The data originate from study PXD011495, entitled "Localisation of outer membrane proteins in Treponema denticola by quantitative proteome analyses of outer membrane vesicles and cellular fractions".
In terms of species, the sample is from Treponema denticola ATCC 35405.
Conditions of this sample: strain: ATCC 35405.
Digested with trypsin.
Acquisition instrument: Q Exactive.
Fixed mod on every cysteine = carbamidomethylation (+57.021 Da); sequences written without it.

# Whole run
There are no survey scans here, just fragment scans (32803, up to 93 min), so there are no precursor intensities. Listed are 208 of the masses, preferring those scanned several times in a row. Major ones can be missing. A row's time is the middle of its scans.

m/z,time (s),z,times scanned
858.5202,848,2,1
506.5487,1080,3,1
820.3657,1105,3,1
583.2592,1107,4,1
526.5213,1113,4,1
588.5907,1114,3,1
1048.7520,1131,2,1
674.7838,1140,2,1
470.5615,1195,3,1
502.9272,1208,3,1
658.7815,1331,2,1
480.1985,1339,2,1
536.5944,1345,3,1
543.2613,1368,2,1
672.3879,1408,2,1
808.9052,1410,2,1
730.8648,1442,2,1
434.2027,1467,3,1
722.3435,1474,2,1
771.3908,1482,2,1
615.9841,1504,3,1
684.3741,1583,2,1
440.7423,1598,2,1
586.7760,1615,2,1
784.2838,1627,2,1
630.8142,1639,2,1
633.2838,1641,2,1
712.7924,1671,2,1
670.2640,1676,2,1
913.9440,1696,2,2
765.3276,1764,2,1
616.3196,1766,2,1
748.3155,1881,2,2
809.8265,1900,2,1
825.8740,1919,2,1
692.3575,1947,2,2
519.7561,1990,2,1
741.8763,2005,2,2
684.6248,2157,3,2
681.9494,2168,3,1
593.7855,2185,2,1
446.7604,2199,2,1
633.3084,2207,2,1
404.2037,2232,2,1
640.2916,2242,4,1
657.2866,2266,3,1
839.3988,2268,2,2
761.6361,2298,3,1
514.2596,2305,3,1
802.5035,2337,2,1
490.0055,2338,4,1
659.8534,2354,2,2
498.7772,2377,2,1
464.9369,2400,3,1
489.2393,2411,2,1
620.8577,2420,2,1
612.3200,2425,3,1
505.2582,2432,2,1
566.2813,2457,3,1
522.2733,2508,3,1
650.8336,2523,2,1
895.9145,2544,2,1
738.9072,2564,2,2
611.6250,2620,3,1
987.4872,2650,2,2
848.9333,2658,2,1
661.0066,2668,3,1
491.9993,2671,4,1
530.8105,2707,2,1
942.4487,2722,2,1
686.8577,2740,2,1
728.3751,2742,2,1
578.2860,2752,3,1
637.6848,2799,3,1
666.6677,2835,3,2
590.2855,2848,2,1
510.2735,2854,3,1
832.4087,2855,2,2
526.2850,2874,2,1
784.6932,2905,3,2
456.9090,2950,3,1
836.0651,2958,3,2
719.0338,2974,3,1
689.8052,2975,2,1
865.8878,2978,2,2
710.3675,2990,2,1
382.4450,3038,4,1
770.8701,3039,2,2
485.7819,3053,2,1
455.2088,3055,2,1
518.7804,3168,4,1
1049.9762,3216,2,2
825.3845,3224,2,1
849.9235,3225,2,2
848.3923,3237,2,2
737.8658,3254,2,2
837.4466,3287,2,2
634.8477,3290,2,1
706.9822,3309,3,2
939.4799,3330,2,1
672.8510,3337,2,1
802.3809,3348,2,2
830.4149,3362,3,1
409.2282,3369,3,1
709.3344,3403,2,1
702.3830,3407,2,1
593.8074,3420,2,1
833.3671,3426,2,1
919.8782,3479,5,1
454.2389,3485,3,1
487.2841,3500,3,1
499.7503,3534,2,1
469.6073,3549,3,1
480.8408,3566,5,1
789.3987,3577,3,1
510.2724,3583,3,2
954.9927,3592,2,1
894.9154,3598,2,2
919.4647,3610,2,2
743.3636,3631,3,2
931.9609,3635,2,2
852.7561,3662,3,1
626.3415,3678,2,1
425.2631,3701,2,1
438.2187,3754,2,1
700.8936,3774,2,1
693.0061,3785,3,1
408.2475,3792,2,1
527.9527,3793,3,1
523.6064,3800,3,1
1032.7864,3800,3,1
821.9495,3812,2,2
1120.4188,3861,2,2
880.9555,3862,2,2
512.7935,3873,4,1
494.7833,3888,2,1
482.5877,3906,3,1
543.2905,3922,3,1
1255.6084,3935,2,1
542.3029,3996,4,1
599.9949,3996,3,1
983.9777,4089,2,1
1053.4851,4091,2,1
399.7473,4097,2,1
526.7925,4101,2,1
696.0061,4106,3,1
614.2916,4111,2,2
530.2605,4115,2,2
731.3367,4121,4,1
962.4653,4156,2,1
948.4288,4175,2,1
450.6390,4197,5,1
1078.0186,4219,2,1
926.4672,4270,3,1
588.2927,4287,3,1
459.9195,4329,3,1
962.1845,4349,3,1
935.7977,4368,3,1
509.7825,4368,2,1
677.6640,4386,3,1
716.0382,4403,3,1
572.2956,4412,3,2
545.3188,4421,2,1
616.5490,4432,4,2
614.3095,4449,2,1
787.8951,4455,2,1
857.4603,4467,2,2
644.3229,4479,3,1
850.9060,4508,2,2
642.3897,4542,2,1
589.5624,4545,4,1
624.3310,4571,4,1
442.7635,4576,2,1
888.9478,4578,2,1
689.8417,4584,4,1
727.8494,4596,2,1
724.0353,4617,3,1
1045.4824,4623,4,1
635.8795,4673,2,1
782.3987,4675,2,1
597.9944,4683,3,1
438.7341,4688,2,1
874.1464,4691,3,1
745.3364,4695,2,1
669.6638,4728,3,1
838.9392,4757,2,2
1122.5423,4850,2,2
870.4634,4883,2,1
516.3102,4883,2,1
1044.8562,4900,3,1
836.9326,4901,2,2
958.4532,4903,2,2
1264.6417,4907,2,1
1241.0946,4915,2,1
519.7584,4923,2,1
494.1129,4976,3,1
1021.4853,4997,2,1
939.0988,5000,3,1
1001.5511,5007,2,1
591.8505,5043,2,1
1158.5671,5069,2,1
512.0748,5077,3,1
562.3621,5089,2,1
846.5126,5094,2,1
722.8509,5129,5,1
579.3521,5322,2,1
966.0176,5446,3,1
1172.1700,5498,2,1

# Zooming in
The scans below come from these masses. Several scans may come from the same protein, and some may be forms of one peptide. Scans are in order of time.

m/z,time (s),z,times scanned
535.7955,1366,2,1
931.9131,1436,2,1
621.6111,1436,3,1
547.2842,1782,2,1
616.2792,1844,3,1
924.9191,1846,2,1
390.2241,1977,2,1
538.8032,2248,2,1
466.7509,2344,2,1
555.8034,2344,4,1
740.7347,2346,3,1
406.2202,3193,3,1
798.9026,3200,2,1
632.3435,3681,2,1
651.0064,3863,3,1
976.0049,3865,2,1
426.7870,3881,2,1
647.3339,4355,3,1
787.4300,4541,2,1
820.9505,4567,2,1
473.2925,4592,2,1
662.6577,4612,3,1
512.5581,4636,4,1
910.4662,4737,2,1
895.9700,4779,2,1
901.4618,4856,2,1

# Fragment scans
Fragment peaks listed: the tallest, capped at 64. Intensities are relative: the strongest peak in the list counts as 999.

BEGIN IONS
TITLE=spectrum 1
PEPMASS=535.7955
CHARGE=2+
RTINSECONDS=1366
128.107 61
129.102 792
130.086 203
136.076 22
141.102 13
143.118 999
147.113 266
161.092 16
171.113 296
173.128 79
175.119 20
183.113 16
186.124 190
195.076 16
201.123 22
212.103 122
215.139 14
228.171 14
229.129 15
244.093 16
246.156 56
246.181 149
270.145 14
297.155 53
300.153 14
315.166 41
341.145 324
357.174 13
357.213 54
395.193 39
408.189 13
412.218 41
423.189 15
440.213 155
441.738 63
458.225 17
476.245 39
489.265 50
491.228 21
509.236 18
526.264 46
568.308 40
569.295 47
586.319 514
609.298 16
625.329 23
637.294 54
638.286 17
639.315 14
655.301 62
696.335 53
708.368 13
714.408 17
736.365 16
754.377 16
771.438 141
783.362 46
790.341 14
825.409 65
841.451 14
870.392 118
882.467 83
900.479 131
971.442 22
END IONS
Best match: GLEGKPNEVK
Match confidence: confident
Source protein: Coenzyme F420:L-glutamate ligase-like domain-containing protein (TDE_0120, Q73RG8)
What each peak is: {"a2": 143.118, "y1-H2O": 129.102, "y5": 586.319, "PNE internal": 341.145, "b2": 171.113, "y1": 147.113, "y1-NH3": 130.086, "GK internal": 186.124, "PNEV internal": 440.213, "y2": 246.181, "y7": 771.438, "y8": 900.479, "PN internal": 212.103, "y8-H2O": 882.467, "b8": 825.409, "y8-H2O++": 441.738, "y3-H2O": 357.213, "EGK-H2O internal": 297.155, "y4": 489.265, "y5-NH3": 569.295, "EGK internal": 315.166, "EGKP internal": 412.218, "y5-H2O": 568.308, "y6": 714.408, "NE internal": 244.093, "y2-H2O": 228.171, "b3": 300.153, "b4": 357.174}

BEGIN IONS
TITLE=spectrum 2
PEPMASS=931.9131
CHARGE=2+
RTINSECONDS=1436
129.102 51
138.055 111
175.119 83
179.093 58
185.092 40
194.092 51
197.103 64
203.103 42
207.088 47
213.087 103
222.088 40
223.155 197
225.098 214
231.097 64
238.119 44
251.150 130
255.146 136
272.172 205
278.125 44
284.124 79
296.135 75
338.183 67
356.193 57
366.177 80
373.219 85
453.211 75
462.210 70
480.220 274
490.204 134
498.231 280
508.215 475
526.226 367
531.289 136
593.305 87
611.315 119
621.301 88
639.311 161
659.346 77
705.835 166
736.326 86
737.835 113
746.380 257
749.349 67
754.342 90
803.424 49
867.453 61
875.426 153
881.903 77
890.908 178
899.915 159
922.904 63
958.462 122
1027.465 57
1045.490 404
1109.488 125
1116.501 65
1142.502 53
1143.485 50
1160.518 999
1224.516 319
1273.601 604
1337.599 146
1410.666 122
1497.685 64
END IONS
Best match: ETASHIDSM(+15.99)ESQGTTPR
Match confidence: confident
Source protein: Coenzyme F420:L-glutamate ligase-like domain-containing protein (TDE_0120, Q73RG8)
What each peak is: {"y11-CH4SO": 1160.518, "y12-CH4SO": 1273.601, "b5-H2O": 508.215, "y10-CH4SO": 1045.490, "b5": 526.226, "y11": 1224.516, "a5": 498.231, "y7": 746.380, "y2": 272.172, "y13-CH4SO++": 705.835, "b6": 639.311, "parent-CH4SO++": 899.915, "y8": 875.426, "y12": 1337.599, "y5": 531.289, "y2-NH3": 255.146, "y10": 1109.488, "y13-CH4SO": 1410.666, "y9-CH4SO": 958.462, "a6": 611.315, "y13++": 737.835, "b2-H2O": 213.087, "b7": 754.342, "b6-H2O": 621.301, "b7-H2O": 736.326, "y3": 373.219, "y1": 175.119, "HID internal": 366.177, "b3-H2O": 284.124, "y6": 659.346, "ASH internal": 296.135, "SHID internal": 453.211, "SHI internal": 338.183, "b2": 231.097, "y14-CH4SO": 1497.685, "parent-H2O++": 922.904, "y3-NH3": 356.193, "ASH-H2O internal": 278.125, "a2": 203.103}

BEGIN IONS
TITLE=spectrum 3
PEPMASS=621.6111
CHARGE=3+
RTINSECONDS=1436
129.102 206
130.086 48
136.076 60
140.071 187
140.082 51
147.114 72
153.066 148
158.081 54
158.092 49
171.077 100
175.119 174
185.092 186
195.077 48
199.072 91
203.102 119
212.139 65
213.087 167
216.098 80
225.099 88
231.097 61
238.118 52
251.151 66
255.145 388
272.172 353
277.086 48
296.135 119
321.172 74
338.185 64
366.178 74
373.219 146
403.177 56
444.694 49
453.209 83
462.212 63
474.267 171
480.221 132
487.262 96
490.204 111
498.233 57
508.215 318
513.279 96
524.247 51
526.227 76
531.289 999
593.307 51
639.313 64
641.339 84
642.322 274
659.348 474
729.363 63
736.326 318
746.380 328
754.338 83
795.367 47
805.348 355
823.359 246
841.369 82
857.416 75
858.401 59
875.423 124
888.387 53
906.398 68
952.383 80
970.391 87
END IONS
The same neutral mass as scan 2, at another charge and at about the same time. Shared peaks include scan 2's b7, y1, y2, y3, y5, y6, y7 and y8.
Best match: ETASHIDSM(+15.99)ESQGTTPR
Match confidence: confident
Source protein: Coenzyme F420:L-glutamate ligase-like domain-containing protein (TDE_0120, Q73RG8)
What each peak is: {"y5": 531.289, "y6": 659.348, "y2-NH3": 255.145, "y2": 272.172, "y7": 746.380, "b5-H2O": 508.215, "b7-H2O": 736.326, "y6-NH3": 642.322, "b8-H2O": 823.359, "y1": 175.119, "y4": 474.267, "b2-H2O": 213.087, "y3": 373.219, "y8": 875.423, "a2": 203.102, "ASH internal": 296.135, "y5-H2O": 513.279, "SH internal": 225.099, "b9-H2O": 970.391, "y6-H2O": 641.339, "SHID internal": 453.209, "b7": 754.338, "b8": 841.369, "SQ internal": 216.098, "b5": 526.227, "y8-H2O": 857.416, "HID internal": 366.178, "y6-H2O++": 321.172, "HI internal": 251.151, "b6": 639.313, "SHI internal": 338.185, "b2": 231.097, "y8-NH3": 858.401, "a5": 498.233, "y1-NH3": 158.092, "M(+15.99)E internal": 277.086}

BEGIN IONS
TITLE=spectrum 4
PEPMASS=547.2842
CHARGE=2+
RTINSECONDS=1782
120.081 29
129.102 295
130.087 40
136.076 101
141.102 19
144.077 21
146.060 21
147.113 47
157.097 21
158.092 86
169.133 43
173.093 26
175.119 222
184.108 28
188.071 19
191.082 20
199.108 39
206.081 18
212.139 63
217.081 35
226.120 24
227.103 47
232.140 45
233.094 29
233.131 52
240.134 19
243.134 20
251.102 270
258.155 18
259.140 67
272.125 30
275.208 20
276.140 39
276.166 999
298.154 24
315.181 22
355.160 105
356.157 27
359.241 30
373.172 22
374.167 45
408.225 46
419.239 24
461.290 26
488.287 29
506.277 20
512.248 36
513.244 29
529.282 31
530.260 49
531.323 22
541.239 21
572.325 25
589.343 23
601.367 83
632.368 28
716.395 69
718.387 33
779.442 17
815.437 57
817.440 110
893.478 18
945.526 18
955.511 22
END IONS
Best match: AENFTIKDR
Match confidence: leaning
Source protein: Coenzyme F420:L-glutamate ligase-like domain-containing protein (TDE_0120, Q73RG8), if the peptide is right
What each peak is: {"y1": 175.119, "y1-NH3": 158.092, "imm. F": 120.081, "y5": 632.368, "a2": 173.093, "y4": 531.323, "y7": 893.478, "y6": 779.442}
Likely co-fragmented peptide: M(+15.99)KTDIEIAR, 2+, precursor 546.79. Ions: y3 359.241, y5 601.367, y6 716.395, y7 817.440, y8 945.526

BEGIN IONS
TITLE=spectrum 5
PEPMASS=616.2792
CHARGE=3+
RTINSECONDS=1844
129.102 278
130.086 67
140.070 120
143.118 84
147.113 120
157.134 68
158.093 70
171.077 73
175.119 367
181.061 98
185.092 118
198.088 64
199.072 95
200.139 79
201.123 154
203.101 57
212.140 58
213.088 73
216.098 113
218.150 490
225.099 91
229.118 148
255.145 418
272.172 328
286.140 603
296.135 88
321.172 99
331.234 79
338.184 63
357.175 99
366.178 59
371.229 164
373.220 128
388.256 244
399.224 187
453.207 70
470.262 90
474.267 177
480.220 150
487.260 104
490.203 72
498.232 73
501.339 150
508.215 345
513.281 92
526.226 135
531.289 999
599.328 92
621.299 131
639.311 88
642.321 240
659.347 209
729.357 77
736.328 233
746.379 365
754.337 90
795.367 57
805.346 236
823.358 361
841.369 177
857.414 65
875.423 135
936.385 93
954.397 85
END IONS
Against scan 3, this peptide measures about 16.00 Da lighter. The peaks in common include that scan's y1, y2, y3, y4, y5, y6, y7 and y8.
Best match: ETASHIDSMESQGTTPR
Match confidence: confident
Source protein: Coenzyme F420:L-glutamate ligase-like domain-containing protein (TDE_0120, Q73RG8)
What each peak is: {"y5": 531.289, "y2-NH3": 255.145, "y1": 175.119, "y7": 746.379, "b8-H2O": 823.358, "b5-H2O": 508.215, "y2": 272.172, "y6-NH3": 642.321, "b7-H2O": 736.328, "y6": 659.347, "b8": 841.369, "y4": 474.267, "ID-CO internal": 201.123, "ID internal": 229.118, "y8": 875.423, "b5": 526.226, "b6-H2O": 621.299, "y3": 373.220, "SQ internal": 216.098, "y6-H2O++": 321.172, "GTTP internal": 357.175, "y5-H2O": 513.281, "SH internal": 225.099, "b7": 754.337, "ASH internal": 296.135, "b6": 639.311, "b9-H2O": 954.397, "y7-NH3": 729.357, "b2-H2O": 213.088, "a5": 498.232, "y1-NH3": 158.093, "SHID internal": 453.207, "y8-H2O": 857.414, "SQ-H2O internal": 198.088, "SHI internal": 338.184, "HID internal": 366.178, "a2": 203.101}

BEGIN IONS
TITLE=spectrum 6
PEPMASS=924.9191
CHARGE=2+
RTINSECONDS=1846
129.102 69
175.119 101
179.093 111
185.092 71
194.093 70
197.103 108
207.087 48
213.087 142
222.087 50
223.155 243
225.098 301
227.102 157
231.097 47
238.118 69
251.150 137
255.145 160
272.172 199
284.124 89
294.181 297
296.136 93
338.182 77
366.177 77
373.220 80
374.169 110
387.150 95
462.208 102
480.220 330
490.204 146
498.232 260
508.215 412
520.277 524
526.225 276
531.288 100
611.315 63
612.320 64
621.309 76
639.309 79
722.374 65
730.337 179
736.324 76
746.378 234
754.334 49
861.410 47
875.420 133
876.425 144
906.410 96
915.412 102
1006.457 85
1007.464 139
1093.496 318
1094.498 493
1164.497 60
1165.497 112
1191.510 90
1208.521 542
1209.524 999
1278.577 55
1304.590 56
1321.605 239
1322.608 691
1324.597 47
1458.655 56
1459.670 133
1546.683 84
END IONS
Best match: ETASHIDSMESQGTTPR via the M+2 peak
Match confidence: confident
Source protein: Coenzyme F420:L-glutamate ligase-like domain-containing protein (TDE_0120, Q73RG8)
What each peak is: {"y11 isotope": 1209.524, "y12 isotope": 1322.608, "y11": 1208.521, "y10 isotope": 1094.498, "b5-H2O": 508.215, "y10": 1093.496, "b5": 526.225, "a5": 498.232, "y12": 1321.605, "y7": 746.378, "y2": 272.172, "y2-NH3": 255.145, "y8 isotope": 876.425, "b2-H2O": 213.087, "y9 isotope": 1007.464, "y8": 875.420, "y13 isotope": 1459.670, "SQGT internal": 374.169, "y1": 175.119, "y5": 531.288, "ASH internal": 296.136, "b3-H2O": 284.124, "y9": 1006.457, "y3": 373.220, "b6": 639.309, "HID internal": 366.177, "SHI internal": 338.182, "b7-H2O": 736.324, "a6 isotope": 612.320, "a6": 611.315, "y13": 1458.655, "b7": 754.334, "b2": 231.097}

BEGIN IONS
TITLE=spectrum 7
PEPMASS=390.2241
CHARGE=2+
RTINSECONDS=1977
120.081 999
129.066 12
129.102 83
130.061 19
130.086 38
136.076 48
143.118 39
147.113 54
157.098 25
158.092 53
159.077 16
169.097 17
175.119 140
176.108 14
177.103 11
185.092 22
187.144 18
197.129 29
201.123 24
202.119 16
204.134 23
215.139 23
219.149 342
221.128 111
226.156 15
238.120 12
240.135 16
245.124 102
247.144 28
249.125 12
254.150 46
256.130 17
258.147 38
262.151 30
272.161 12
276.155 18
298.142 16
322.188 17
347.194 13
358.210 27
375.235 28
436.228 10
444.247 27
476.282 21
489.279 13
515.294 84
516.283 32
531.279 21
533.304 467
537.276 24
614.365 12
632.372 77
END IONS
Best match: FVGTISR
Match confidence: confident
Source protein: Coenzyme F420:L-glutamate ligase-like domain-containing protein (TDE_0120, Q73RG8)
What each peak is: {"imm. F": 120.081, "y5": 533.304, "a2": 219.149, "y1": 175.119, "y2-NH3": 245.124, "y5-H2O": 515.294, "VG-CO internal": 129.102, "y6": 632.372, "y1-NH3": 158.092, "GTI-H2O internal": 254.150, "VGT internal": 258.147, "y5-NH3": 516.283, "y2": 262.151, "TI-H2O internal": 197.129, "y3": 375.235, "b2": 247.144, "y3-NH3": 358.210, "VG internal": 157.098, "IS internal": 201.123, "TI internal": 215.139, "y4": 476.282, "TI-CO internal": 187.144, "VGT-H2O internal": 240.135, "GT internal": 159.077, "y6-H2O": 614.365, "GTI internal": 272.161}

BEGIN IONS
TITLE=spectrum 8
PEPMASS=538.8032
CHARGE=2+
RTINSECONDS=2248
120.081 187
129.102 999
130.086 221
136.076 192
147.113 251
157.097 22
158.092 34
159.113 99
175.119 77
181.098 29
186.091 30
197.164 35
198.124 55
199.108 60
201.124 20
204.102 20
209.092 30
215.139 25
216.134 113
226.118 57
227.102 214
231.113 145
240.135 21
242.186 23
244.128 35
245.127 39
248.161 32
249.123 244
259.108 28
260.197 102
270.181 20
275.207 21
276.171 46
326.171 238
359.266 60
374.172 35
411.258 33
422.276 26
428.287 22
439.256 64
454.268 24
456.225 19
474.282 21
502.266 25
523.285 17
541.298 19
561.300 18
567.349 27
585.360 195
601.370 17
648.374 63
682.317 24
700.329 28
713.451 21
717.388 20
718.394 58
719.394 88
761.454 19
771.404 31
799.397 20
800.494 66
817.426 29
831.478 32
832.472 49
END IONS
Best match: EFSKPEVLK
Match confidence: confident
Source protein: Lipoprotein, putative (TDE_2350, Q73K72)
What each peak is: {"y1-H2O": 129.102, "y1": 147.113, "a2": 249.123, "PEV internal": 326.171, "y1-NH3": 130.086, "y5": 585.360, "imm. F": 120.081, "y2": 260.197, "y7": 800.494, "PEVL internal": 439.256, "y3": 359.266, "b2-H2O": 259.108, "b6-H2O": 700.329, "y5-H2O": 567.349, "KPEV internal": 454.268, "y2-H2O": 242.186, "y6": 713.451, "y8++": 474.282, "b7-H2O": 799.397}

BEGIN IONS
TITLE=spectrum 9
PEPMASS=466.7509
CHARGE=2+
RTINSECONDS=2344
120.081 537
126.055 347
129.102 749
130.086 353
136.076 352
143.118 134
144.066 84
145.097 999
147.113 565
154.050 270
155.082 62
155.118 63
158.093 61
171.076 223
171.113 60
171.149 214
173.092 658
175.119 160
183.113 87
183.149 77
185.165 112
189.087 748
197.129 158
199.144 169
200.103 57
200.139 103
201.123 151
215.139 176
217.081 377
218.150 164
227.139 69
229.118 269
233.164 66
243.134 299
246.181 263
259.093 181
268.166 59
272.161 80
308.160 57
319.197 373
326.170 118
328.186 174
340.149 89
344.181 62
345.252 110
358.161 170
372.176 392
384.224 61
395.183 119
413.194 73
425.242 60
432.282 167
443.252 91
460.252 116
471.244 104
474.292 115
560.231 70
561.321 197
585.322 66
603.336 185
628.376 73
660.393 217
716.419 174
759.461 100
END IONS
Best match: SEIEEVVK
Match confidence: confident
Source protein: Lipoprotein, putative (TDE_2350, Q73K72)
What each peak is: {"y1-H2O": 129.102, "a2": 189.087, "y1": 147.113, "EIE internal": 372.176, "b2": 217.081, "y1-NH3": 130.086, "y2": 246.181, "y5": 603.336, "EVV internal": 328.186, "y6": 716.419, "EEV internal": 358.161, "y4": 474.292, "y3": 345.252, "IEEV internal": 471.244, "EEV-H2O internal": 340.149, "y5-H2O": 585.322}

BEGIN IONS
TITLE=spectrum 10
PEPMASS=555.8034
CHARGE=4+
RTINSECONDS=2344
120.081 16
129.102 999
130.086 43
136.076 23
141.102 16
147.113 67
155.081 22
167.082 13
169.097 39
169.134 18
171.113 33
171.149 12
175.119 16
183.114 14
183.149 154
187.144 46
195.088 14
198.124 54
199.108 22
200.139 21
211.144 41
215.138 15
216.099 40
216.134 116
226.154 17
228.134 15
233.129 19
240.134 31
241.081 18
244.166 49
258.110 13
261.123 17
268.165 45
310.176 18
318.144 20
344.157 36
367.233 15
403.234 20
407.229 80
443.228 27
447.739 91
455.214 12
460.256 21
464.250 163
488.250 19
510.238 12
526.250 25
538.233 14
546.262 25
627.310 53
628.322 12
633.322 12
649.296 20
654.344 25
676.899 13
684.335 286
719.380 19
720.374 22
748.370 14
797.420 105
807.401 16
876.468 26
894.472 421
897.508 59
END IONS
Best match: SQQVQEPAVVEKPVEEAKPK
Match confidence: fairly confident
Source protein: Lipoprotein, putative (TDE_2350, Q73K72)
What each peak is: {"y1-H2O": 129.102, "y1": 147.113, "y8": 897.508, "y2": 244.166, "y1-NH3": 130.086, "b2": 216.099, "b3": 344.157, "b4": 443.228, "y2-H2O": 226.154, "y12++": 676.899}

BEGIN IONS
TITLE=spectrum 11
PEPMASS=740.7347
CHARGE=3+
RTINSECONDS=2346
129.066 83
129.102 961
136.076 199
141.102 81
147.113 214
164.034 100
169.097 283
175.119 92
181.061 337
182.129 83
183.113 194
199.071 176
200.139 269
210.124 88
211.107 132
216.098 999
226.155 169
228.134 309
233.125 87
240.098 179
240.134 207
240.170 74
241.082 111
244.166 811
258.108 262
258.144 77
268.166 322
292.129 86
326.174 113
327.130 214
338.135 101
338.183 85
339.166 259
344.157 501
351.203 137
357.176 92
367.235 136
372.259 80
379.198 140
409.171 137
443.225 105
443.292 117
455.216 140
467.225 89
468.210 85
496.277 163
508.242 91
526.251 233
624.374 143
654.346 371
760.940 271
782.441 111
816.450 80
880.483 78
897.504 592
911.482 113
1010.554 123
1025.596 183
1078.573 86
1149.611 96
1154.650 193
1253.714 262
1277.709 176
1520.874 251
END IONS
The same neutral mass as scan 10, at another charge and at about the same time. Recurring here: scan 10's b2, b3, b4, y1, y2 and y8.
Best match: SQQVQEPAVVEKPVEEAKPK
Match confidence: confident
Source protein: Lipoprotein, putative (TDE_2350, Q73K72)
What each peak is: {"b2": 216.098, "y1-H2O": 129.102, "y2": 244.166, "y8": 897.504, "b3": 344.157, "PVEEAK internal": 654.346, "PAV internal": 268.166, "y14++": 760.940, "y11": 1253.714, "VQE-H2O internal": 339.166, "y14": 1520.874, "PVEEA internal": 526.251, "b3-NH3": 327.130, "y1": 147.113, "y10": 1154.650, "y9": 1025.596, "b2-NH3": 199.071, "y2-H2O": 226.155, "PAVVE internal": 496.277, "PAVVEK internal": 624.374, "PVEE internal": 455.216, "PAVV internal": 367.235, "y4": 443.292, "y7-H2O": 782.441, "b4": 443.225, "VQE internal": 357.176, "y15-H2O++": 816.450, "y3": 372.259, "y8-NH3": 880.483}

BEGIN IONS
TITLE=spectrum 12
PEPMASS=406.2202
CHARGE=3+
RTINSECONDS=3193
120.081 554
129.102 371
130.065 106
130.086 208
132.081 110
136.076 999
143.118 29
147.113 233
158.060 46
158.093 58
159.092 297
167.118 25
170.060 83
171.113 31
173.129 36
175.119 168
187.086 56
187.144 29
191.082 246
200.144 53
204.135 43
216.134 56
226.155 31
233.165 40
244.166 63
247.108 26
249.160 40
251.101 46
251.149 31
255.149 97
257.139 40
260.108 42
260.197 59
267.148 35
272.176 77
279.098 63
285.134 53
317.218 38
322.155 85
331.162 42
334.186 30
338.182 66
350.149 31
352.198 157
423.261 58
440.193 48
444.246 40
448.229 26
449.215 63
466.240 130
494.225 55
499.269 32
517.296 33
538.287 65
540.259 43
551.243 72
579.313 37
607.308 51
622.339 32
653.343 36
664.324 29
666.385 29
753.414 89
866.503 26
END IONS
Best match: YWLSKDYIK via the M+1 peak
Match confidence: confident
Source protein: Lipoprotein, putative (TDE_2350, Q73K72)
What each peak is: {"imm. Y": 136.076, "y1-H2O": 129.102, "imm. W": 159.092, "y1": 147.113, "y1-NH3": 130.086, "y6": 753.414, "a2": 322.155, "y4": 538.287, "y2": 260.197, "y3": 423.261, "SKDY internal": 494.225, "SKD internal": 331.162, "LSKD internal": 444.246, "b2": 350.149, "y5": 666.385, "y7": 866.503}

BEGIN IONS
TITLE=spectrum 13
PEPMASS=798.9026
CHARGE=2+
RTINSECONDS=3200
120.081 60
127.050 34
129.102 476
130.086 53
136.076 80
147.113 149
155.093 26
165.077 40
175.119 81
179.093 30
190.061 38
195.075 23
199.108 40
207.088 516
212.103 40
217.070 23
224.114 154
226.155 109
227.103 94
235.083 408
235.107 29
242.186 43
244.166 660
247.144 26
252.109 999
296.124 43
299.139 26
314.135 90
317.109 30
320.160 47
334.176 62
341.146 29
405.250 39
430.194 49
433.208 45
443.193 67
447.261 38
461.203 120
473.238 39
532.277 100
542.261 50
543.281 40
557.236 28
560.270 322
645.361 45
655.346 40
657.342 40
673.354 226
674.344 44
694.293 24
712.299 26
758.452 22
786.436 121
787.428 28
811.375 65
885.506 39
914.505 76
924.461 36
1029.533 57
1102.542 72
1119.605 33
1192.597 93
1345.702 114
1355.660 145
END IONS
Best match: HNPESFVILSNDPK
Match confidence: confident
Source protein: Coenzyme F420:L-glutamate ligase-like domain-containing protein (TDE_0120, Q73RG8)
What each peak is: {"b2": 252.109, "y2": 244.166, "y1-H2O": 129.102, "b2-NH3": 235.083, "y5": 560.270, "y6": 673.354, "a2": 224.114, "y1": 147.113, "y7": 786.436, "PESF internal": 461.203, "y12": 1345.702, "y2-H2O": 226.155, "PE internal": 227.103, "PES internal": 314.135, "b7": 811.375, "SFV internal": 334.176, "imm. F": 120.081, "y1-NH3": 130.086, "y5-H2O": 542.261, "LSND internal": 430.194, "PES-H2O internal": 296.124, "PE-CO internal": 199.108, "y6-H2O": 655.346, "NP internal": 212.103, "y4": 473.238, "y8": 885.506, "SFVI internal": 447.261, "b8": 924.461, "y10": 1119.605, "SND internal": 317.109, "SF internal": 235.107, "NPE internal": 341.146, "b6": 712.299, "FV internal": 247.144, "b6-H2O": 694.293}
Likely co-fragmented peptide: LKYYDNAQLLAER, 2+, precursor 798.92. Ions: y1 175.119, b2 242.186, b3 405.250, y8 914.505, y9 1029.533, y10 1192.597, y11 1355.660

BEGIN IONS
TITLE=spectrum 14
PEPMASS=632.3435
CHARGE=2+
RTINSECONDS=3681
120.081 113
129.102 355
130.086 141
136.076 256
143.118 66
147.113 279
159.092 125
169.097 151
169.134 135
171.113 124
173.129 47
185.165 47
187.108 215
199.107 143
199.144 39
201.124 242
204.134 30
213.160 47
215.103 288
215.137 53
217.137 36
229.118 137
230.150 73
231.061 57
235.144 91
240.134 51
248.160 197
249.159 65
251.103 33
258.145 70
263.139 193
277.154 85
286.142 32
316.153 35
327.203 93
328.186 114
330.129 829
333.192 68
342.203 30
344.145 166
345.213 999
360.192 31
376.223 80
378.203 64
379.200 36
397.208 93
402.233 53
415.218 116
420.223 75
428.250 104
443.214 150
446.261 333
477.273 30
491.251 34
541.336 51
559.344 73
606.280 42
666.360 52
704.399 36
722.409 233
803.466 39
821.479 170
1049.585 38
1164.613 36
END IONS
Best match: VDDIVYLTPTK
Match confidence: confident
Source protein: Lipoprotein, putative (TDE_2350, Q73K72)
What each peak is: {"y3": 345.213, "b3": 330.129, "y1-H2O": 129.102, "y4": 446.261, "b2": 215.103, "y1": 147.113, "imm. Y": 136.076, "DI-CO internal": 201.124, "y6": 722.409, "a2": 187.108, "y2": 248.160, "VY internal": 263.139, "y7": 821.479, "DDI internal": 344.145, "b4": 443.214, "TP internal": 199.107, "y1-NH3": 130.086, "DI internal": 229.118, "TP-CO internal": 171.113, "a4": 415.218, "y3-NH3": 328.186, "y4-H2O": 428.250, "y3-H2O": 327.203, "VY-CO internal": 235.144, "YL internal": 277.154, "IVY internal": 376.223, "y5": 559.344, "y2-H2O": 230.150, "YL-CO internal": 249.159, "YLT internal": 378.203, "DD internal": 231.061, "y7-H2O++": 402.233, "y5-H2O": 541.336, "IV internal": 213.160, "IV-CO internal": 185.165, "y7-H2O": 803.466, "y9": 1049.585, "y10": 1164.613, "y6-H2O": 704.399, "DIVY internal": 491.251, "YLT-H2O internal": 360.192, "VYLT internal": 477.273}

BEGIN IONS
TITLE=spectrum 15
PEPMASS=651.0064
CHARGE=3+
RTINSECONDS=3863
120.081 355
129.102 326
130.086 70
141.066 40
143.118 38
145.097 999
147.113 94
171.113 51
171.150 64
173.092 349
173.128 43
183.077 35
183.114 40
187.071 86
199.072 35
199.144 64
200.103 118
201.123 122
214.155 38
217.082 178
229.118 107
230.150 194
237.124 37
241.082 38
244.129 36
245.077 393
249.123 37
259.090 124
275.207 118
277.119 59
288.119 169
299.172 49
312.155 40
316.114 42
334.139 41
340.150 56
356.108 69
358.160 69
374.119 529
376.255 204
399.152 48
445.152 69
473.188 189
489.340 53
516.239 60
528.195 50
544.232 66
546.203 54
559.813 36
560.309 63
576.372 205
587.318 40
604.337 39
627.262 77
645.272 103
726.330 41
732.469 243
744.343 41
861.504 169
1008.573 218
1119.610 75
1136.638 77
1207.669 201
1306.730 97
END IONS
Best match: TADEEVVAQFEGVSITKK
Match confidence: confident
Source protein: Lipoprotein, putative (TDE_2350, Q73K72)
What each peak is: {"a2": 145.097, "DEE internal": 374.119, "DE internal": 245.077, "imm. F": 120.081, "b2": 173.092, "y1-H2O": 129.102, "y7": 732.469, "y9": 1008.573, "y5": 576.372, "y3": 376.255, "y11": 1207.669, "TK internal": 230.150, "DEEV internal": 473.188, "DE-CO internal": 217.082, "b3": 288.119, "y8": 861.504, "EE internal": 259.090, "SI internal": 201.123, "y2": 275.207, "AQ internal": 200.103, "EV internal": 229.118, "b6": 645.272, "y12": 1306.730, "y1": 147.113, "AD internal": 187.071, "y10": 1136.638, "b6-H2O": 627.262, "y10-NH3": 1119.610, "y1-NH3": 130.086, "DEE-H2O internal": 356.108, "EEV internal": 358.160, "VV-CO internal": 171.150, "VV internal": 199.144, "y10-NH3++": 560.309, "FE internal": 277.119, "EEV-H2O internal": 340.150, "b5": 546.203, "y4": 489.340, "VA internal": 171.113, "b5-H2O": 528.195, "VAQ internal": 299.172, "b4-H2O": 399.152, "SI-CO internal": 173.128, "ADE internal": 316.114, "FEG internal": 334.139, "b7-H2O": 726.330, "b7": 744.343, "SI-H2O internal": 183.114, "y11++": 604.337, "VA-CO internal": 143.118, "EE-H2O internal": 241.082, "FE-CO internal": 249.123, "GVS internal": 244.129, "y10-H2O++": 559.813}

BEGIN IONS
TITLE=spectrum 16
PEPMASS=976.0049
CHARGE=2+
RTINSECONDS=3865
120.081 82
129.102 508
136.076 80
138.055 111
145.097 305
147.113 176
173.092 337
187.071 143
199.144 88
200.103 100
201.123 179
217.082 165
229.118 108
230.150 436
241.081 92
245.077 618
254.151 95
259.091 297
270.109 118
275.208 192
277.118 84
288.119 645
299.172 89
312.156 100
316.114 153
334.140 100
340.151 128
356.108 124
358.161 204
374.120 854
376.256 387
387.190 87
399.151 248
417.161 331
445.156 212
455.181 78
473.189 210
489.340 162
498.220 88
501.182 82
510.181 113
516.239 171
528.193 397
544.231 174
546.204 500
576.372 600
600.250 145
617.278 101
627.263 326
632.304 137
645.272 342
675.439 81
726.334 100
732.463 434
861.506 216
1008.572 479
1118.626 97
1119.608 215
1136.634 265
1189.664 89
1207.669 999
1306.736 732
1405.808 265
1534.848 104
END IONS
Same neutral mass as scan 15, in a different charge state and at about the same time. Shared peaks include that scan's y4, y5, y7, y8, y9, y10, y11 and y12.
Best match: TADEEVVAQFEGVSITKK
Match confidence: confident
Source protein: Lipoprotein, putative (TDE_2350, Q73K72)
What each peak is: {"y11": 1207.669, "DEE internal": 374.120, "y12": 1306.736, "b3": 288.119, "DE internal": 245.077, "y5": 576.372, "y1-H2O": 129.102, "b5": 546.204, "y9": 1008.572, "TK internal": 230.150, "y7": 732.463, "b5-H2O": 528.193, "y3": 376.256, "b6": 645.272, "b2": 173.092, "b4": 417.161, "b6-H2O": 627.263, "a2": 145.097, "EE internal": 259.091, "y10": 1136.634, "y13": 1405.808, "b4-H2O": 399.151, "y8": 861.506, "y10-NH3": 1119.608, "ADEE internal": 445.156, "DEEV internal": 473.189, "EEV internal": 358.161, "y2": 275.208, "SI internal": 201.123, "y1": 147.113, "DE-CO internal": 217.082, "y4": 489.340, "ADE internal": 316.114, "AD internal": 187.071, "EEV-H2O internal": 340.151, "DEE-H2O internal": 356.108, "b3-H2O": 270.109, "EV internal": 229.118, "y14": 1534.848, "a6": 617.278, "b7-H2O": 726.334, "AQ internal": 200.103, "FEG internal": 334.140, "y10-H2O": 1118.626, "EE-H2O internal": 241.081, "VAQ internal": 299.172, "y11-H2O": 1189.664, "VV internal": 199.144, "FE internal": 277.118, "imm. F": 120.081, "y6": 675.439}

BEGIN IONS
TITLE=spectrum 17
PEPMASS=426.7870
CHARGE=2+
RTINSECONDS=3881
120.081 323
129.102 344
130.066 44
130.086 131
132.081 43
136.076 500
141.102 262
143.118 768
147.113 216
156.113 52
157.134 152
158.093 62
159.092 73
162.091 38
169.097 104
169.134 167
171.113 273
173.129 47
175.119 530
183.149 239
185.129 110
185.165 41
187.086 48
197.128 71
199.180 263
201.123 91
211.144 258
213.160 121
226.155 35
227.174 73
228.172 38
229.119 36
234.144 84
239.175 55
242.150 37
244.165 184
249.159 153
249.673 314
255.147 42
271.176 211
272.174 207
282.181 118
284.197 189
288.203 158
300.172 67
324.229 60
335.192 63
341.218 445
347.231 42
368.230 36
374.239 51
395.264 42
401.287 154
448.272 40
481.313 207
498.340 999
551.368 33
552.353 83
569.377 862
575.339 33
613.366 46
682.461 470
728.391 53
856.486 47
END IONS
Best match: GLIAPIIR
Match confidence: confident
Source protein: Coenzyme F420:L-glutamate ligase-like domain-containing protein (TDE_0120, Q73RG8)
What each peak is: {"y4": 498.340, "y5": 569.377, "a2": 143.118, "y1": 175.119, "y6": 682.461, "y4++": 249.673, "b2": 171.113, "LI-CO internal": 199.180, "AP-CO internal": 141.102, "PI internal": 211.144, "PI-CO internal": 183.149, "y2-NH3": 271.176, "y4-NH3": 481.313, "b3": 284.197, "y2": 288.203, "y3": 401.287, "IA-CO internal": 157.134, "IAP internal": 282.181, "IA internal": 185.129, "AP internal": 169.097, "y5-NH3": 552.353, "LI internal": 227.174, "y1-NH3": 158.093, "PII internal": 324.229, "LIAP internal": 395.264}

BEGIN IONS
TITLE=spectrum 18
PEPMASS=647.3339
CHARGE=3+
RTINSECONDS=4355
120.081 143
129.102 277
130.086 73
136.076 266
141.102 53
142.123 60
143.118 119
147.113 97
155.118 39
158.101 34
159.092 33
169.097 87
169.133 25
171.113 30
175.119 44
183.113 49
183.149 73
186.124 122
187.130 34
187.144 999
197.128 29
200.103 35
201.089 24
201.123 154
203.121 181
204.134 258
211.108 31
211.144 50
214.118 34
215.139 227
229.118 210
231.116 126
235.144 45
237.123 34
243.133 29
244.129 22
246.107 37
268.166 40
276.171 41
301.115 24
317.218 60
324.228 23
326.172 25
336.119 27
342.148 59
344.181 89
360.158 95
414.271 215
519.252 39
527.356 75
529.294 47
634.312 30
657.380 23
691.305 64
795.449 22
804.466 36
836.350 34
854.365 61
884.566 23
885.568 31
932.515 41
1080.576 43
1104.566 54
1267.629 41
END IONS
Best match: TIEVMVYGDGAFKDPIGK
Match confidence: confident
Source protein: Coenzyme F420:L-glutamate ligase-like domain-containing protein (TDE_0120, Q73RG8)
What each peak is: {"a2": 187.144, "y1-H2O": 129.102, "imm. Y": 136.076, "y2": 204.134, "b2": 215.139, "y4": 414.271, "EV internal": 229.118, "VM-CO internal": 203.121, "EV-CO internal": 201.123, "imm. F": 120.081, "VM internal": 231.116, "y2-H2O": 186.124, "IG-CO internal": 143.118, "y1": 147.113, "EVM internal": 360.158, "b3": 344.181, "y1-NH3": 130.086, "PI-CO internal": 183.149, "y3": 317.218, "EVM-H2O internal": 342.148, "y11": 1104.566, "PI internal": 211.144, "y5": 529.294, "y12": 1267.629, "FK internal": 276.171, "y9": 932.515, "PIG internal": 268.166, "y7": 804.466, "y2-H2O isotope": 187.130, "EV-H2O internal": 211.108, "IG internal": 171.113, "IE internal": 243.133, "b2-H2O": 197.128, "YGD internal": 336.119, "b3-H2O": 326.172, "GDGA internal": 301.115, "KD internal": 244.129}

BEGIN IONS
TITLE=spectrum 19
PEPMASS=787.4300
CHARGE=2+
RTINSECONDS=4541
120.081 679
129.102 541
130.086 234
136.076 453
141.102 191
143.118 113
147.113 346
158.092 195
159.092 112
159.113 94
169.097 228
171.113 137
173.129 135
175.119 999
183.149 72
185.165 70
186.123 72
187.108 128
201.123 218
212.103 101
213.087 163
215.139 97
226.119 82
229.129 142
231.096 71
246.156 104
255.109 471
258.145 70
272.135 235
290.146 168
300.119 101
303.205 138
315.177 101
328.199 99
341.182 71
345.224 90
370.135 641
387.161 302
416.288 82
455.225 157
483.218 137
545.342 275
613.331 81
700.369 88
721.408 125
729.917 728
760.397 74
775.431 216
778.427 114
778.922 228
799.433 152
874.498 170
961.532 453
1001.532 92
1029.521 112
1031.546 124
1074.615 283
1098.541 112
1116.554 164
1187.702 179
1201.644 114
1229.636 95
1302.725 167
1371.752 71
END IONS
Best match: DRDILSVTESIVAR
Match confidence: confident
Source protein: Coenzyme F420:L-glutamate ligase-like domain-containing protein (TDE_0120, Q73RG8)
What each peak is: {"y1": 175.119, "y13++": 729.917, "b3-NH3": 370.135, "b2-NH3": 255.109, "y9": 961.532, "b3": 387.161, "y10": 1074.615, "y5": 545.342, "b2": 272.135, "parent-NH3++": 778.922, "SV-H2O internal": 169.097, "LS internal": 201.123, "y7": 775.431, "y1-NH3": 158.092, "y11": 1187.702, "y8": 874.498, "y12": 1302.725, "b10": 1116.554, "TE-H2O internal": 213.087, "b7": 799.433, "y2-NH3": 229.129, "VA internal": 171.113, "b4-NH3": 483.218, "LS-CO internal": 173.129, "SV internal": 187.108, "y13-NH3++": 721.408, "parent-H2O++": 778.427, "a11": 1201.644, "VA-CO internal": 143.118, "b10-H2O": 1098.541, "b9": 1029.521, "y2": 246.156, "y3-NH3": 328.199, "b11": 1229.636, "SV-CO internal": 159.113, "a9": 1001.532, "y3": 345.224, "b6": 700.369, "b5": 613.331, "TE internal": 231.096}

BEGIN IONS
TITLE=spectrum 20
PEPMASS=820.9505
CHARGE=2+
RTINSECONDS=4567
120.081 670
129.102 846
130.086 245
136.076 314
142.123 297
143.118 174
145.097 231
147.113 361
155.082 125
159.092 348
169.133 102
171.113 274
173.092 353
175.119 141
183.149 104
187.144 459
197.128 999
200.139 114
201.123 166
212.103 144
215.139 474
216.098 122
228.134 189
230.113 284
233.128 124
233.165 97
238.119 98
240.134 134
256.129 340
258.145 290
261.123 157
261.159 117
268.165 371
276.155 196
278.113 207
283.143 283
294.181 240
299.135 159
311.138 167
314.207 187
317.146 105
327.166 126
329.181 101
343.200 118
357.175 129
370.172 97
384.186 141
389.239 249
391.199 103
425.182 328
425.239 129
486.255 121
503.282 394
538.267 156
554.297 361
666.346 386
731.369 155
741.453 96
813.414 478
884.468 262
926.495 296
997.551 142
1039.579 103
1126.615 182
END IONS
Best match: ITATQSLIFYNLEK
Match confidence: confident
Source protein: Lipoprotein, putative (TDE_2350, Q73K72)
What each peak is: {"b2-H2O": 197.128, "y1-H2O": 129.102, "imm. F": 120.081, "y6": 813.414, "b2": 215.139, "a2": 187.144, "y4": 503.282, "y5": 666.346, "b3-H2O": 268.165, "y1": 147.113, "TA internal": 173.092, "FYN internal": 425.182, "imm. Y": 136.076, "y7": 926.495, "y2-H2O": 258.145, "TQ internal": 230.113, "FY-CO internal": 283.143, "y3": 389.239, "y1-NH3": 130.086, "TA-CO internal": 145.097, "YN internal": 278.113, "y2": 276.155, "NL internal": 228.134, "SLI internal": 314.207, "y9": 1126.615, "FY internal": 311.138, "SL internal": 201.123, "TQS-H2O internal": 299.135, "IFYN internal": 538.267, "TQ-H2O internal": 212.103, "NLE internal": 357.175, "TA-H2O internal": 155.082, "QS internal": 216.098, "y4-NH3": 486.255, "IF internal": 261.159, "NL-CO internal": 200.139, "TQS internal": 317.146, "YNL internal": 391.199, "y8": 1039.579, "QSL internal": 329.181, "IF-CO internal": 233.165}

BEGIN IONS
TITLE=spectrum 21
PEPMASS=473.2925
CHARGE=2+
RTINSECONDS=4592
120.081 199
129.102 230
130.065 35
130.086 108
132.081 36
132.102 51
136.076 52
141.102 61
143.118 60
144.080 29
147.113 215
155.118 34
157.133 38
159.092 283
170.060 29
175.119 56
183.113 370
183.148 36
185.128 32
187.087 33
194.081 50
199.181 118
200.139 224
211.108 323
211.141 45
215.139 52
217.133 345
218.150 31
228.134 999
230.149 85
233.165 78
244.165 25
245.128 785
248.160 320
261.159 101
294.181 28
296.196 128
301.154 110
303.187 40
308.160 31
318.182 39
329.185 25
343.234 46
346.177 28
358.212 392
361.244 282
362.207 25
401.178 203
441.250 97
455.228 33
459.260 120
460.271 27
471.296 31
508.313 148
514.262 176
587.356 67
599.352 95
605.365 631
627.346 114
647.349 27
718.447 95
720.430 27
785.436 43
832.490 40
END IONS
Best match: LNIPFLTK
Match confidence: confident
Source protein: Membrane protein, putative (TDE_0650, Q73PZ4)
What each peak is: {"b2": 228.134, "PF internal": 245.128, "y5": 605.365, "IPF internal": 358.212, "PF-CO internal": 217.133, "b2-NH3": 211.108, "y2": 248.160, "y3": 361.244, "y1-H2O": 129.102, "a2": 200.139, "y1": 147.113, "imm. F": 120.081, "y4": 508.313, "PFLT internal": 459.260, "y1-NH3": 130.086, "FL internal": 261.159, "y6": 718.447, "y2-H2O": 230.149, "FL-CO internal": 233.165, "y5-H2O": 587.356, "LT internal": 215.139, "y3-H2O": 343.234, "y5++": 303.187, "y7": 832.490, "IPFL internal": 471.296, "y5-H2O++": 294.181, "FLT internal": 362.207}

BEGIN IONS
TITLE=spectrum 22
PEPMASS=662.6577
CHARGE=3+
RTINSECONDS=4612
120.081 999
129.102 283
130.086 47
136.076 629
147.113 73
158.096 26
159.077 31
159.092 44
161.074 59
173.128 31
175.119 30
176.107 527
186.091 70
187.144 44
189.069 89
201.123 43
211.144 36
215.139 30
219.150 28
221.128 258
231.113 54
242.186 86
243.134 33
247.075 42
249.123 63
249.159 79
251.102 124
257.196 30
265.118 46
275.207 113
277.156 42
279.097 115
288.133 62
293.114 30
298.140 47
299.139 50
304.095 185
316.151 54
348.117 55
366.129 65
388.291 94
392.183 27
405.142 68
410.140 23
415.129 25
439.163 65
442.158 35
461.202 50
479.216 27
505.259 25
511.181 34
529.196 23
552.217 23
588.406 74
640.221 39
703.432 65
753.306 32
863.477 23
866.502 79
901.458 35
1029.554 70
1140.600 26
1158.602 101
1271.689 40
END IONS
Best match: FTGMDYIEYYDSIIKK
Match confidence: confident
Source protein: Coenzyme F420:L-glutamate ligase-like domain-containing protein (TDE_0120, Q73RG8)
What each peak is: {"imm. F": 120.081, "imm. Y": 136.076, "y1-H2O": 129.102, "a2": 221.128, "GMD internal": 304.095, "DY-CO internal": 251.102, "DY internal": 279.097, "y2": 275.207, "y9": 1158.602, "y3": 388.291, "GM internal": 189.069, "IK internal": 242.186, "YI-CO internal": 249.159, "y7": 866.502, "y5": 588.406, "y1": 147.113, "y8": 1029.554, "TGMD internal": 405.142, "y6": 703.432, "YDS internal": 366.129, "b2": 249.123, "b3-H2O": 288.133, "GM-CO internal": 161.074, "YDS-H2O internal": 348.117, "b2-H2O": 231.113, "DSI internal": 316.151, "DSI-H2O internal": 298.140, "y1-NH3": 130.086, "EY-CO internal": 265.118, "SI internal": 201.123, "MD internal": 247.075, "YI internal": 277.156, "y10": 1271.689, "YYD internal": 442.158, "IE internal": 243.134, "TG internal": 159.077, "SI-CO internal": 173.128, "IE-CO internal": 215.139, "y2-H2O": 257.196, "EY internal": 293.114, "YDSI internal": 479.216, "DYI internal": 392.183, "y9-H2O": 1140.600, "b5": 552.217, "MDY internal": 410.140}

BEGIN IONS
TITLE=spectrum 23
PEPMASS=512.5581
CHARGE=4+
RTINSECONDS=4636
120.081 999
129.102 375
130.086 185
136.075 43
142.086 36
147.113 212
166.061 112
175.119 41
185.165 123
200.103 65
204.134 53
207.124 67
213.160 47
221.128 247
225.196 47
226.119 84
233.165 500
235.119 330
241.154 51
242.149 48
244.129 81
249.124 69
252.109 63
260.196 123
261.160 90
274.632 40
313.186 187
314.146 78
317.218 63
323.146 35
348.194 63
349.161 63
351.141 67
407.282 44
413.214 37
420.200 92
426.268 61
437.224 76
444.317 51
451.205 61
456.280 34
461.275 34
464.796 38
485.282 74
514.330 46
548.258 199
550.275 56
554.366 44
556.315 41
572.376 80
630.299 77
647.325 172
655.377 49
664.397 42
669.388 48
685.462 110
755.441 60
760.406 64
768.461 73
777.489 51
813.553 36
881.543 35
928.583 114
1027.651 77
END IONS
Best match: LFPHNAQVIVDKIQAIIK
Match confidence: confident
Source protein: Coenzyme F420:L-glutamate ligase-like domain-containing protein (TDE_0120, Q73RG8)
What each peak is: {"imm. F": 120.081, "a2": 233.165, "y1-H2O": 129.102, "PH internal": 235.119, "y1": 147.113, "PHNAQ internal": 548.258, "IQA internal": 313.186, "y1-NH3": 130.086, "PHNAQV internal": 647.325, "y2": 260.196, "VI-CO internal": 185.165, "y8": 928.583, "y6": 685.462, "PHNA internal": 420.200, "b2": 261.160, "DK internal": 244.129, "y5": 572.376, "NAQ internal": 314.146, "y9": 1027.651, "y14-NH3++": 768.461, "PH-CO internal": 207.124, "AQ internal": 200.103, "PHN internal": 349.161, "HN internal": 252.109, "IQAI internal": 426.268, "HNAQ internal": 451.205, "y4": 444.317, "IQ internal": 242.149, "VI internal": 213.160, "y9++": 514.330, "y7++": 407.282, "y8++": 464.796, "NAQV internal": 413.214, "y7": 813.553, "HNA internal": 323.146, "y8-NH3++": 456.280}

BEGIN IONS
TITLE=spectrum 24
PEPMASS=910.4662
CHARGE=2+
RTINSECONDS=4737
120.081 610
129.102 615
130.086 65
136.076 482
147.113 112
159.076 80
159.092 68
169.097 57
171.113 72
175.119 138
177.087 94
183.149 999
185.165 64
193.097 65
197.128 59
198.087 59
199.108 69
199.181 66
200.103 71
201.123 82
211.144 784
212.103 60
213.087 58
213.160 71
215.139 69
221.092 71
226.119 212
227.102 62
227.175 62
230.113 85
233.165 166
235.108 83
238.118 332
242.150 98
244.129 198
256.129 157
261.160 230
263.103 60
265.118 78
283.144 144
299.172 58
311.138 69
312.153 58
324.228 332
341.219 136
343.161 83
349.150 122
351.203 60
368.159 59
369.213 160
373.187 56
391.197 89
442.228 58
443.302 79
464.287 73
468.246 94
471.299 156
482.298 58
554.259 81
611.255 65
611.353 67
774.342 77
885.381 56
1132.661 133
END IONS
Best match: GTPIIFIQGYFDKYTG
Match confidence: leaning
Source protein: Coenzyme F420:L-glutamate ligase-like domain-containing protein (TDE_0120, Q73RG8), if the peptide is right
What each peak is: {"imm. F": 120.081, "imm. Y": 136.076, "PII internal": 324.228, "b3-H2O": 238.118, "b4": 369.213, "b3": 256.129, "PIIF internal": 471.299, "a4": 341.219, "QGY internal": 349.150, "y4": 468.246, "y2": 177.087, "FDK internal": 391.197, "YFDK internal": 554.259, "b2": 159.076, "b5-H2O": 464.287, "b6-H2O": 611.353, "b4-H2O": 351.203, "GYF internal": 368.159, "IQG internal": 299.172, "b5": 482.298}

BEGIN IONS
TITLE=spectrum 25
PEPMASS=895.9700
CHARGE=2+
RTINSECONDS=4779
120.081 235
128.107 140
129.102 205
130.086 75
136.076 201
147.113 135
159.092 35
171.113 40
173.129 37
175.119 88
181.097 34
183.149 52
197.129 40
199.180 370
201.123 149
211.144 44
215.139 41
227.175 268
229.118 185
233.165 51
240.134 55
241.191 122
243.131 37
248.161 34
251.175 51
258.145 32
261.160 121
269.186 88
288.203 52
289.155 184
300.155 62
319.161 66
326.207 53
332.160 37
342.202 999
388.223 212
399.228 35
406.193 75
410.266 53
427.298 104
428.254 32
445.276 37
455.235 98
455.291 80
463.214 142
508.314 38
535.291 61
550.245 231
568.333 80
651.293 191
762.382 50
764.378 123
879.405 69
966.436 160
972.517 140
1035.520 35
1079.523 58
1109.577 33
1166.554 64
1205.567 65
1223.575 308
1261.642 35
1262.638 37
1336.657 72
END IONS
Best match: LIDLIGSLSDLTSGSGDK
Match confidence: confident
Source protein: Coenzyme F420:L-glutamate ligase-like domain-containing protein (TDE_0120, Q73RG8)
What each peak is: {"b3": 342.202, "a2": 199.180, "y13": 1223.575, "b2": 227.175, "y6": 550.245, "y1-H2O": 129.102, "y7": 651.293, "ID internal": 229.118, "y10": 966.436, "SL internal": 201.123, "y5": 463.214, "y1": 147.113, "y8": 764.378, "b4": 455.291, "y1-NH3": 130.086, "y4": 406.193, "y14": 1336.657, "y9": 879.405, "y3": 319.161, "y13-H2O": 1205.567, "y12": 1166.554, "y11": 1079.523, "IGS-H2O internal": 240.134, "LT internal": 215.139, "LT-H2O internal": 197.129, "IG internal": 171.113, "SL-CO internal": 173.129, "IGS internal": 258.145}

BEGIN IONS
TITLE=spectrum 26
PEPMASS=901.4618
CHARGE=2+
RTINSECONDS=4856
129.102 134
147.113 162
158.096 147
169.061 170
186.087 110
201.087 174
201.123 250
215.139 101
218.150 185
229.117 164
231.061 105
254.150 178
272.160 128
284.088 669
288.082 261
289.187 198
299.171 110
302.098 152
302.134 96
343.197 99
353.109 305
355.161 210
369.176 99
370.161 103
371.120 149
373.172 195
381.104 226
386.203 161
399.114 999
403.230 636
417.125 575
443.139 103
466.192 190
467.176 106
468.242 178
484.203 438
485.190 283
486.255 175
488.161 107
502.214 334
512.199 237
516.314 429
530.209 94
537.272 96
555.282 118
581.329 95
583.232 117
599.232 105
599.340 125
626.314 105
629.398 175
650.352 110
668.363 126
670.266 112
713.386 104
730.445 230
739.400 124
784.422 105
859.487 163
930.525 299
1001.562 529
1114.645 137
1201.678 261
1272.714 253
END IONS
Best match: EGDDIASIAAETLLNAAK
Match confidence: confident
Source protein: Coenzyme F420:L-glutamate ligase-like domain-containing protein (TDE_0120, Q73RG8)
What each peak is: {"b4-H2O": 399.114, "b3-H2O": 284.088, "y4": 403.230, "b4": 417.125, "y10": 1001.562, "y5": 516.314, "a5": 502.214, "y9": 930.525, "GDD internal": 288.082, "y12": 1201.678, "y13": 1272.714, "y2-NH3": 201.123, "b5-H2O": 512.199, "y7": 730.445, "y3": 289.187, "AAET internal": 373.172, "y2": 218.150, "y6": 629.398, "AE internal": 201.087, "b2-H2O": 169.061, "DI internal": 229.117, "y8": 859.487, "y1": 147.113, "y4-NH3": 386.203, "b3": 302.098, "y11": 1114.645, "y1-H2O": 129.102, "y3-NH3": 272.160, "b6-H2O": 583.232, "b7-H2O": 670.266, "LNA internal": 299.171, "NA internal": 186.087, "DD internal": 231.061, "TL internal": 215.139, "ASIA internal": 343.197, "AET internal": 302.134, "b5": 530.209}

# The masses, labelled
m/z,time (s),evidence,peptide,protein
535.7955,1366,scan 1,GLEGKPNEVK,Coenzyme F420:L-glutamate ligase-like domain-containing protein (Q73RG8)
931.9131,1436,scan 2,ETASHIDSM(+15.99)ESQGTTPR,Coenzyme F420:L-glutamate ligase-like domain-containing protein (Q73RG8)
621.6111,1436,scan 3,ETASHIDSM(+15.99)ESQGTTPR,Coenzyme F420:L-glutamate ligase-like domain-containing protein (Q73RG8)
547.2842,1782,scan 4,AENFTIKDR (uncertain),"Coenzyme F420:L-glutamate ligase-like domain-containing protein (Q73RG8), if the peptide is right"
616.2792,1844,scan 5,ETASHIDSMESQGTTPR,Coenzyme F420:L-glutamate ligase-like domain-containing protein (Q73RG8)
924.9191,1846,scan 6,ETASHIDSMESQGTTPR via the M+2 peak,Coenzyme F420:L-glutamate ligase-like domain-containing protein (Q73RG8)
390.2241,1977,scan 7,FVGTISR,Coenzyme F420:L-glutamate ligase-like domain-containing protein (Q73RG8)
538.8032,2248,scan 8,EFSKPEVLK,"Lipoprotein, putative (Q73K72)"
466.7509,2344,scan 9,SEIEEVVK,"Lipoprotein, putative (Q73K72)"
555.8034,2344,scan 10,SQQVQEPAVVEKPVEEAKPK,"Lipoprotein, putative (Q73K72)"
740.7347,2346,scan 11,SQQVQEPAVVEKPVEEAKPK,"Lipoprotein, putative (Q73K72)"
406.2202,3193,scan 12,YWLSKDYIK via the M+1 peak,"Lipoprotein, putative (Q73K72)"
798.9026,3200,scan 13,HNPESFVILSNDPK,Coenzyme F420:L-glutamate ligase-like domain-containing protein (Q73RG8)
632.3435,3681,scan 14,VDDIVYLTPTK,"Lipoprotein, putative (Q73K72)"
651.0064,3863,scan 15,TADEEVVAQFEGVSITKK,"Lipoprotein, putative (Q73K72)"
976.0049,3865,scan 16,TADEEVVAQFEGVSITKK,"Lipoprotein, putative (Q73K72)"
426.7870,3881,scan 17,GLIAPIIR,Coenzyme F420:L-glutamate ligase-like domain-containing protein (Q73RG8)
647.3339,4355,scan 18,TIEVMVYGDGAFKDPIGK,Coenzyme F420:L-glutamate ligase-like domain-containing protein (Q73RG8)
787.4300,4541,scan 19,DRDILSVTESIVAR,Coenzyme F420:L-glutamate ligase-like domain-containing protein (Q73RG8)
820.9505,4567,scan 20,ITATQSLIFYNLEK,"Lipoprotein, putative (Q73K72)"
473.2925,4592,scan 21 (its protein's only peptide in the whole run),LNIPFLTK,"Membrane protein, putative (Q73PZ4) (rests on one peptide)"
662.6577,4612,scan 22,FTGMDYIEYYDSIIKK,Coenzyme F420:L-glutamate ligase-like domain-containing protein (Q73RG8)
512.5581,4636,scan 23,LFPHNAQVIVDKIQAIIK,Coenzyme F420:L-glutamate ligase-like domain-containing protein (Q73RG8)
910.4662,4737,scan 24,GTPIIFIQGYFDKYTG (uncertain),"Coenzyme F420:L-glutamate ligase-like domain-containing protein (Q73RG8), if the peptide is right"
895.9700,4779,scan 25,LIDLIGSLSDLTSGSGDK,Coenzyme F420:L-glutamate ligase-like domain-containing protein (Q73RG8)
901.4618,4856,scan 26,EGDDIASIAAETLLNAAK,Coenzyme F420:L-glutamate ligase-like domain-containing protein (Q73RG8)

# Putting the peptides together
- Scans 1, 2, 3, 5, 6, 7, 13, 17, 18, 19, 22, 23, 25 and 26: 11 peptides of Coenzyme F420:L-glutamate ligase-like domain-containing protein (TDE_0120, Q73RG8). These scans cover residues 4-36, 44-57, 156-185, 252-269, 275-292, 308-317, 348-364 and 366-383 of its 399 residues. Scans 4 and 24 may belong here too.
- Scans 8, 9, 10, 11, 12, 14, 15, 16 and 20: 7 peptides of Lipoprotein, putative (TDE_2350, Q73K72). These scans cover residues 40-59, 65-82, 89-96, 112-129, 164-174 and 180-193 of its 202 residues.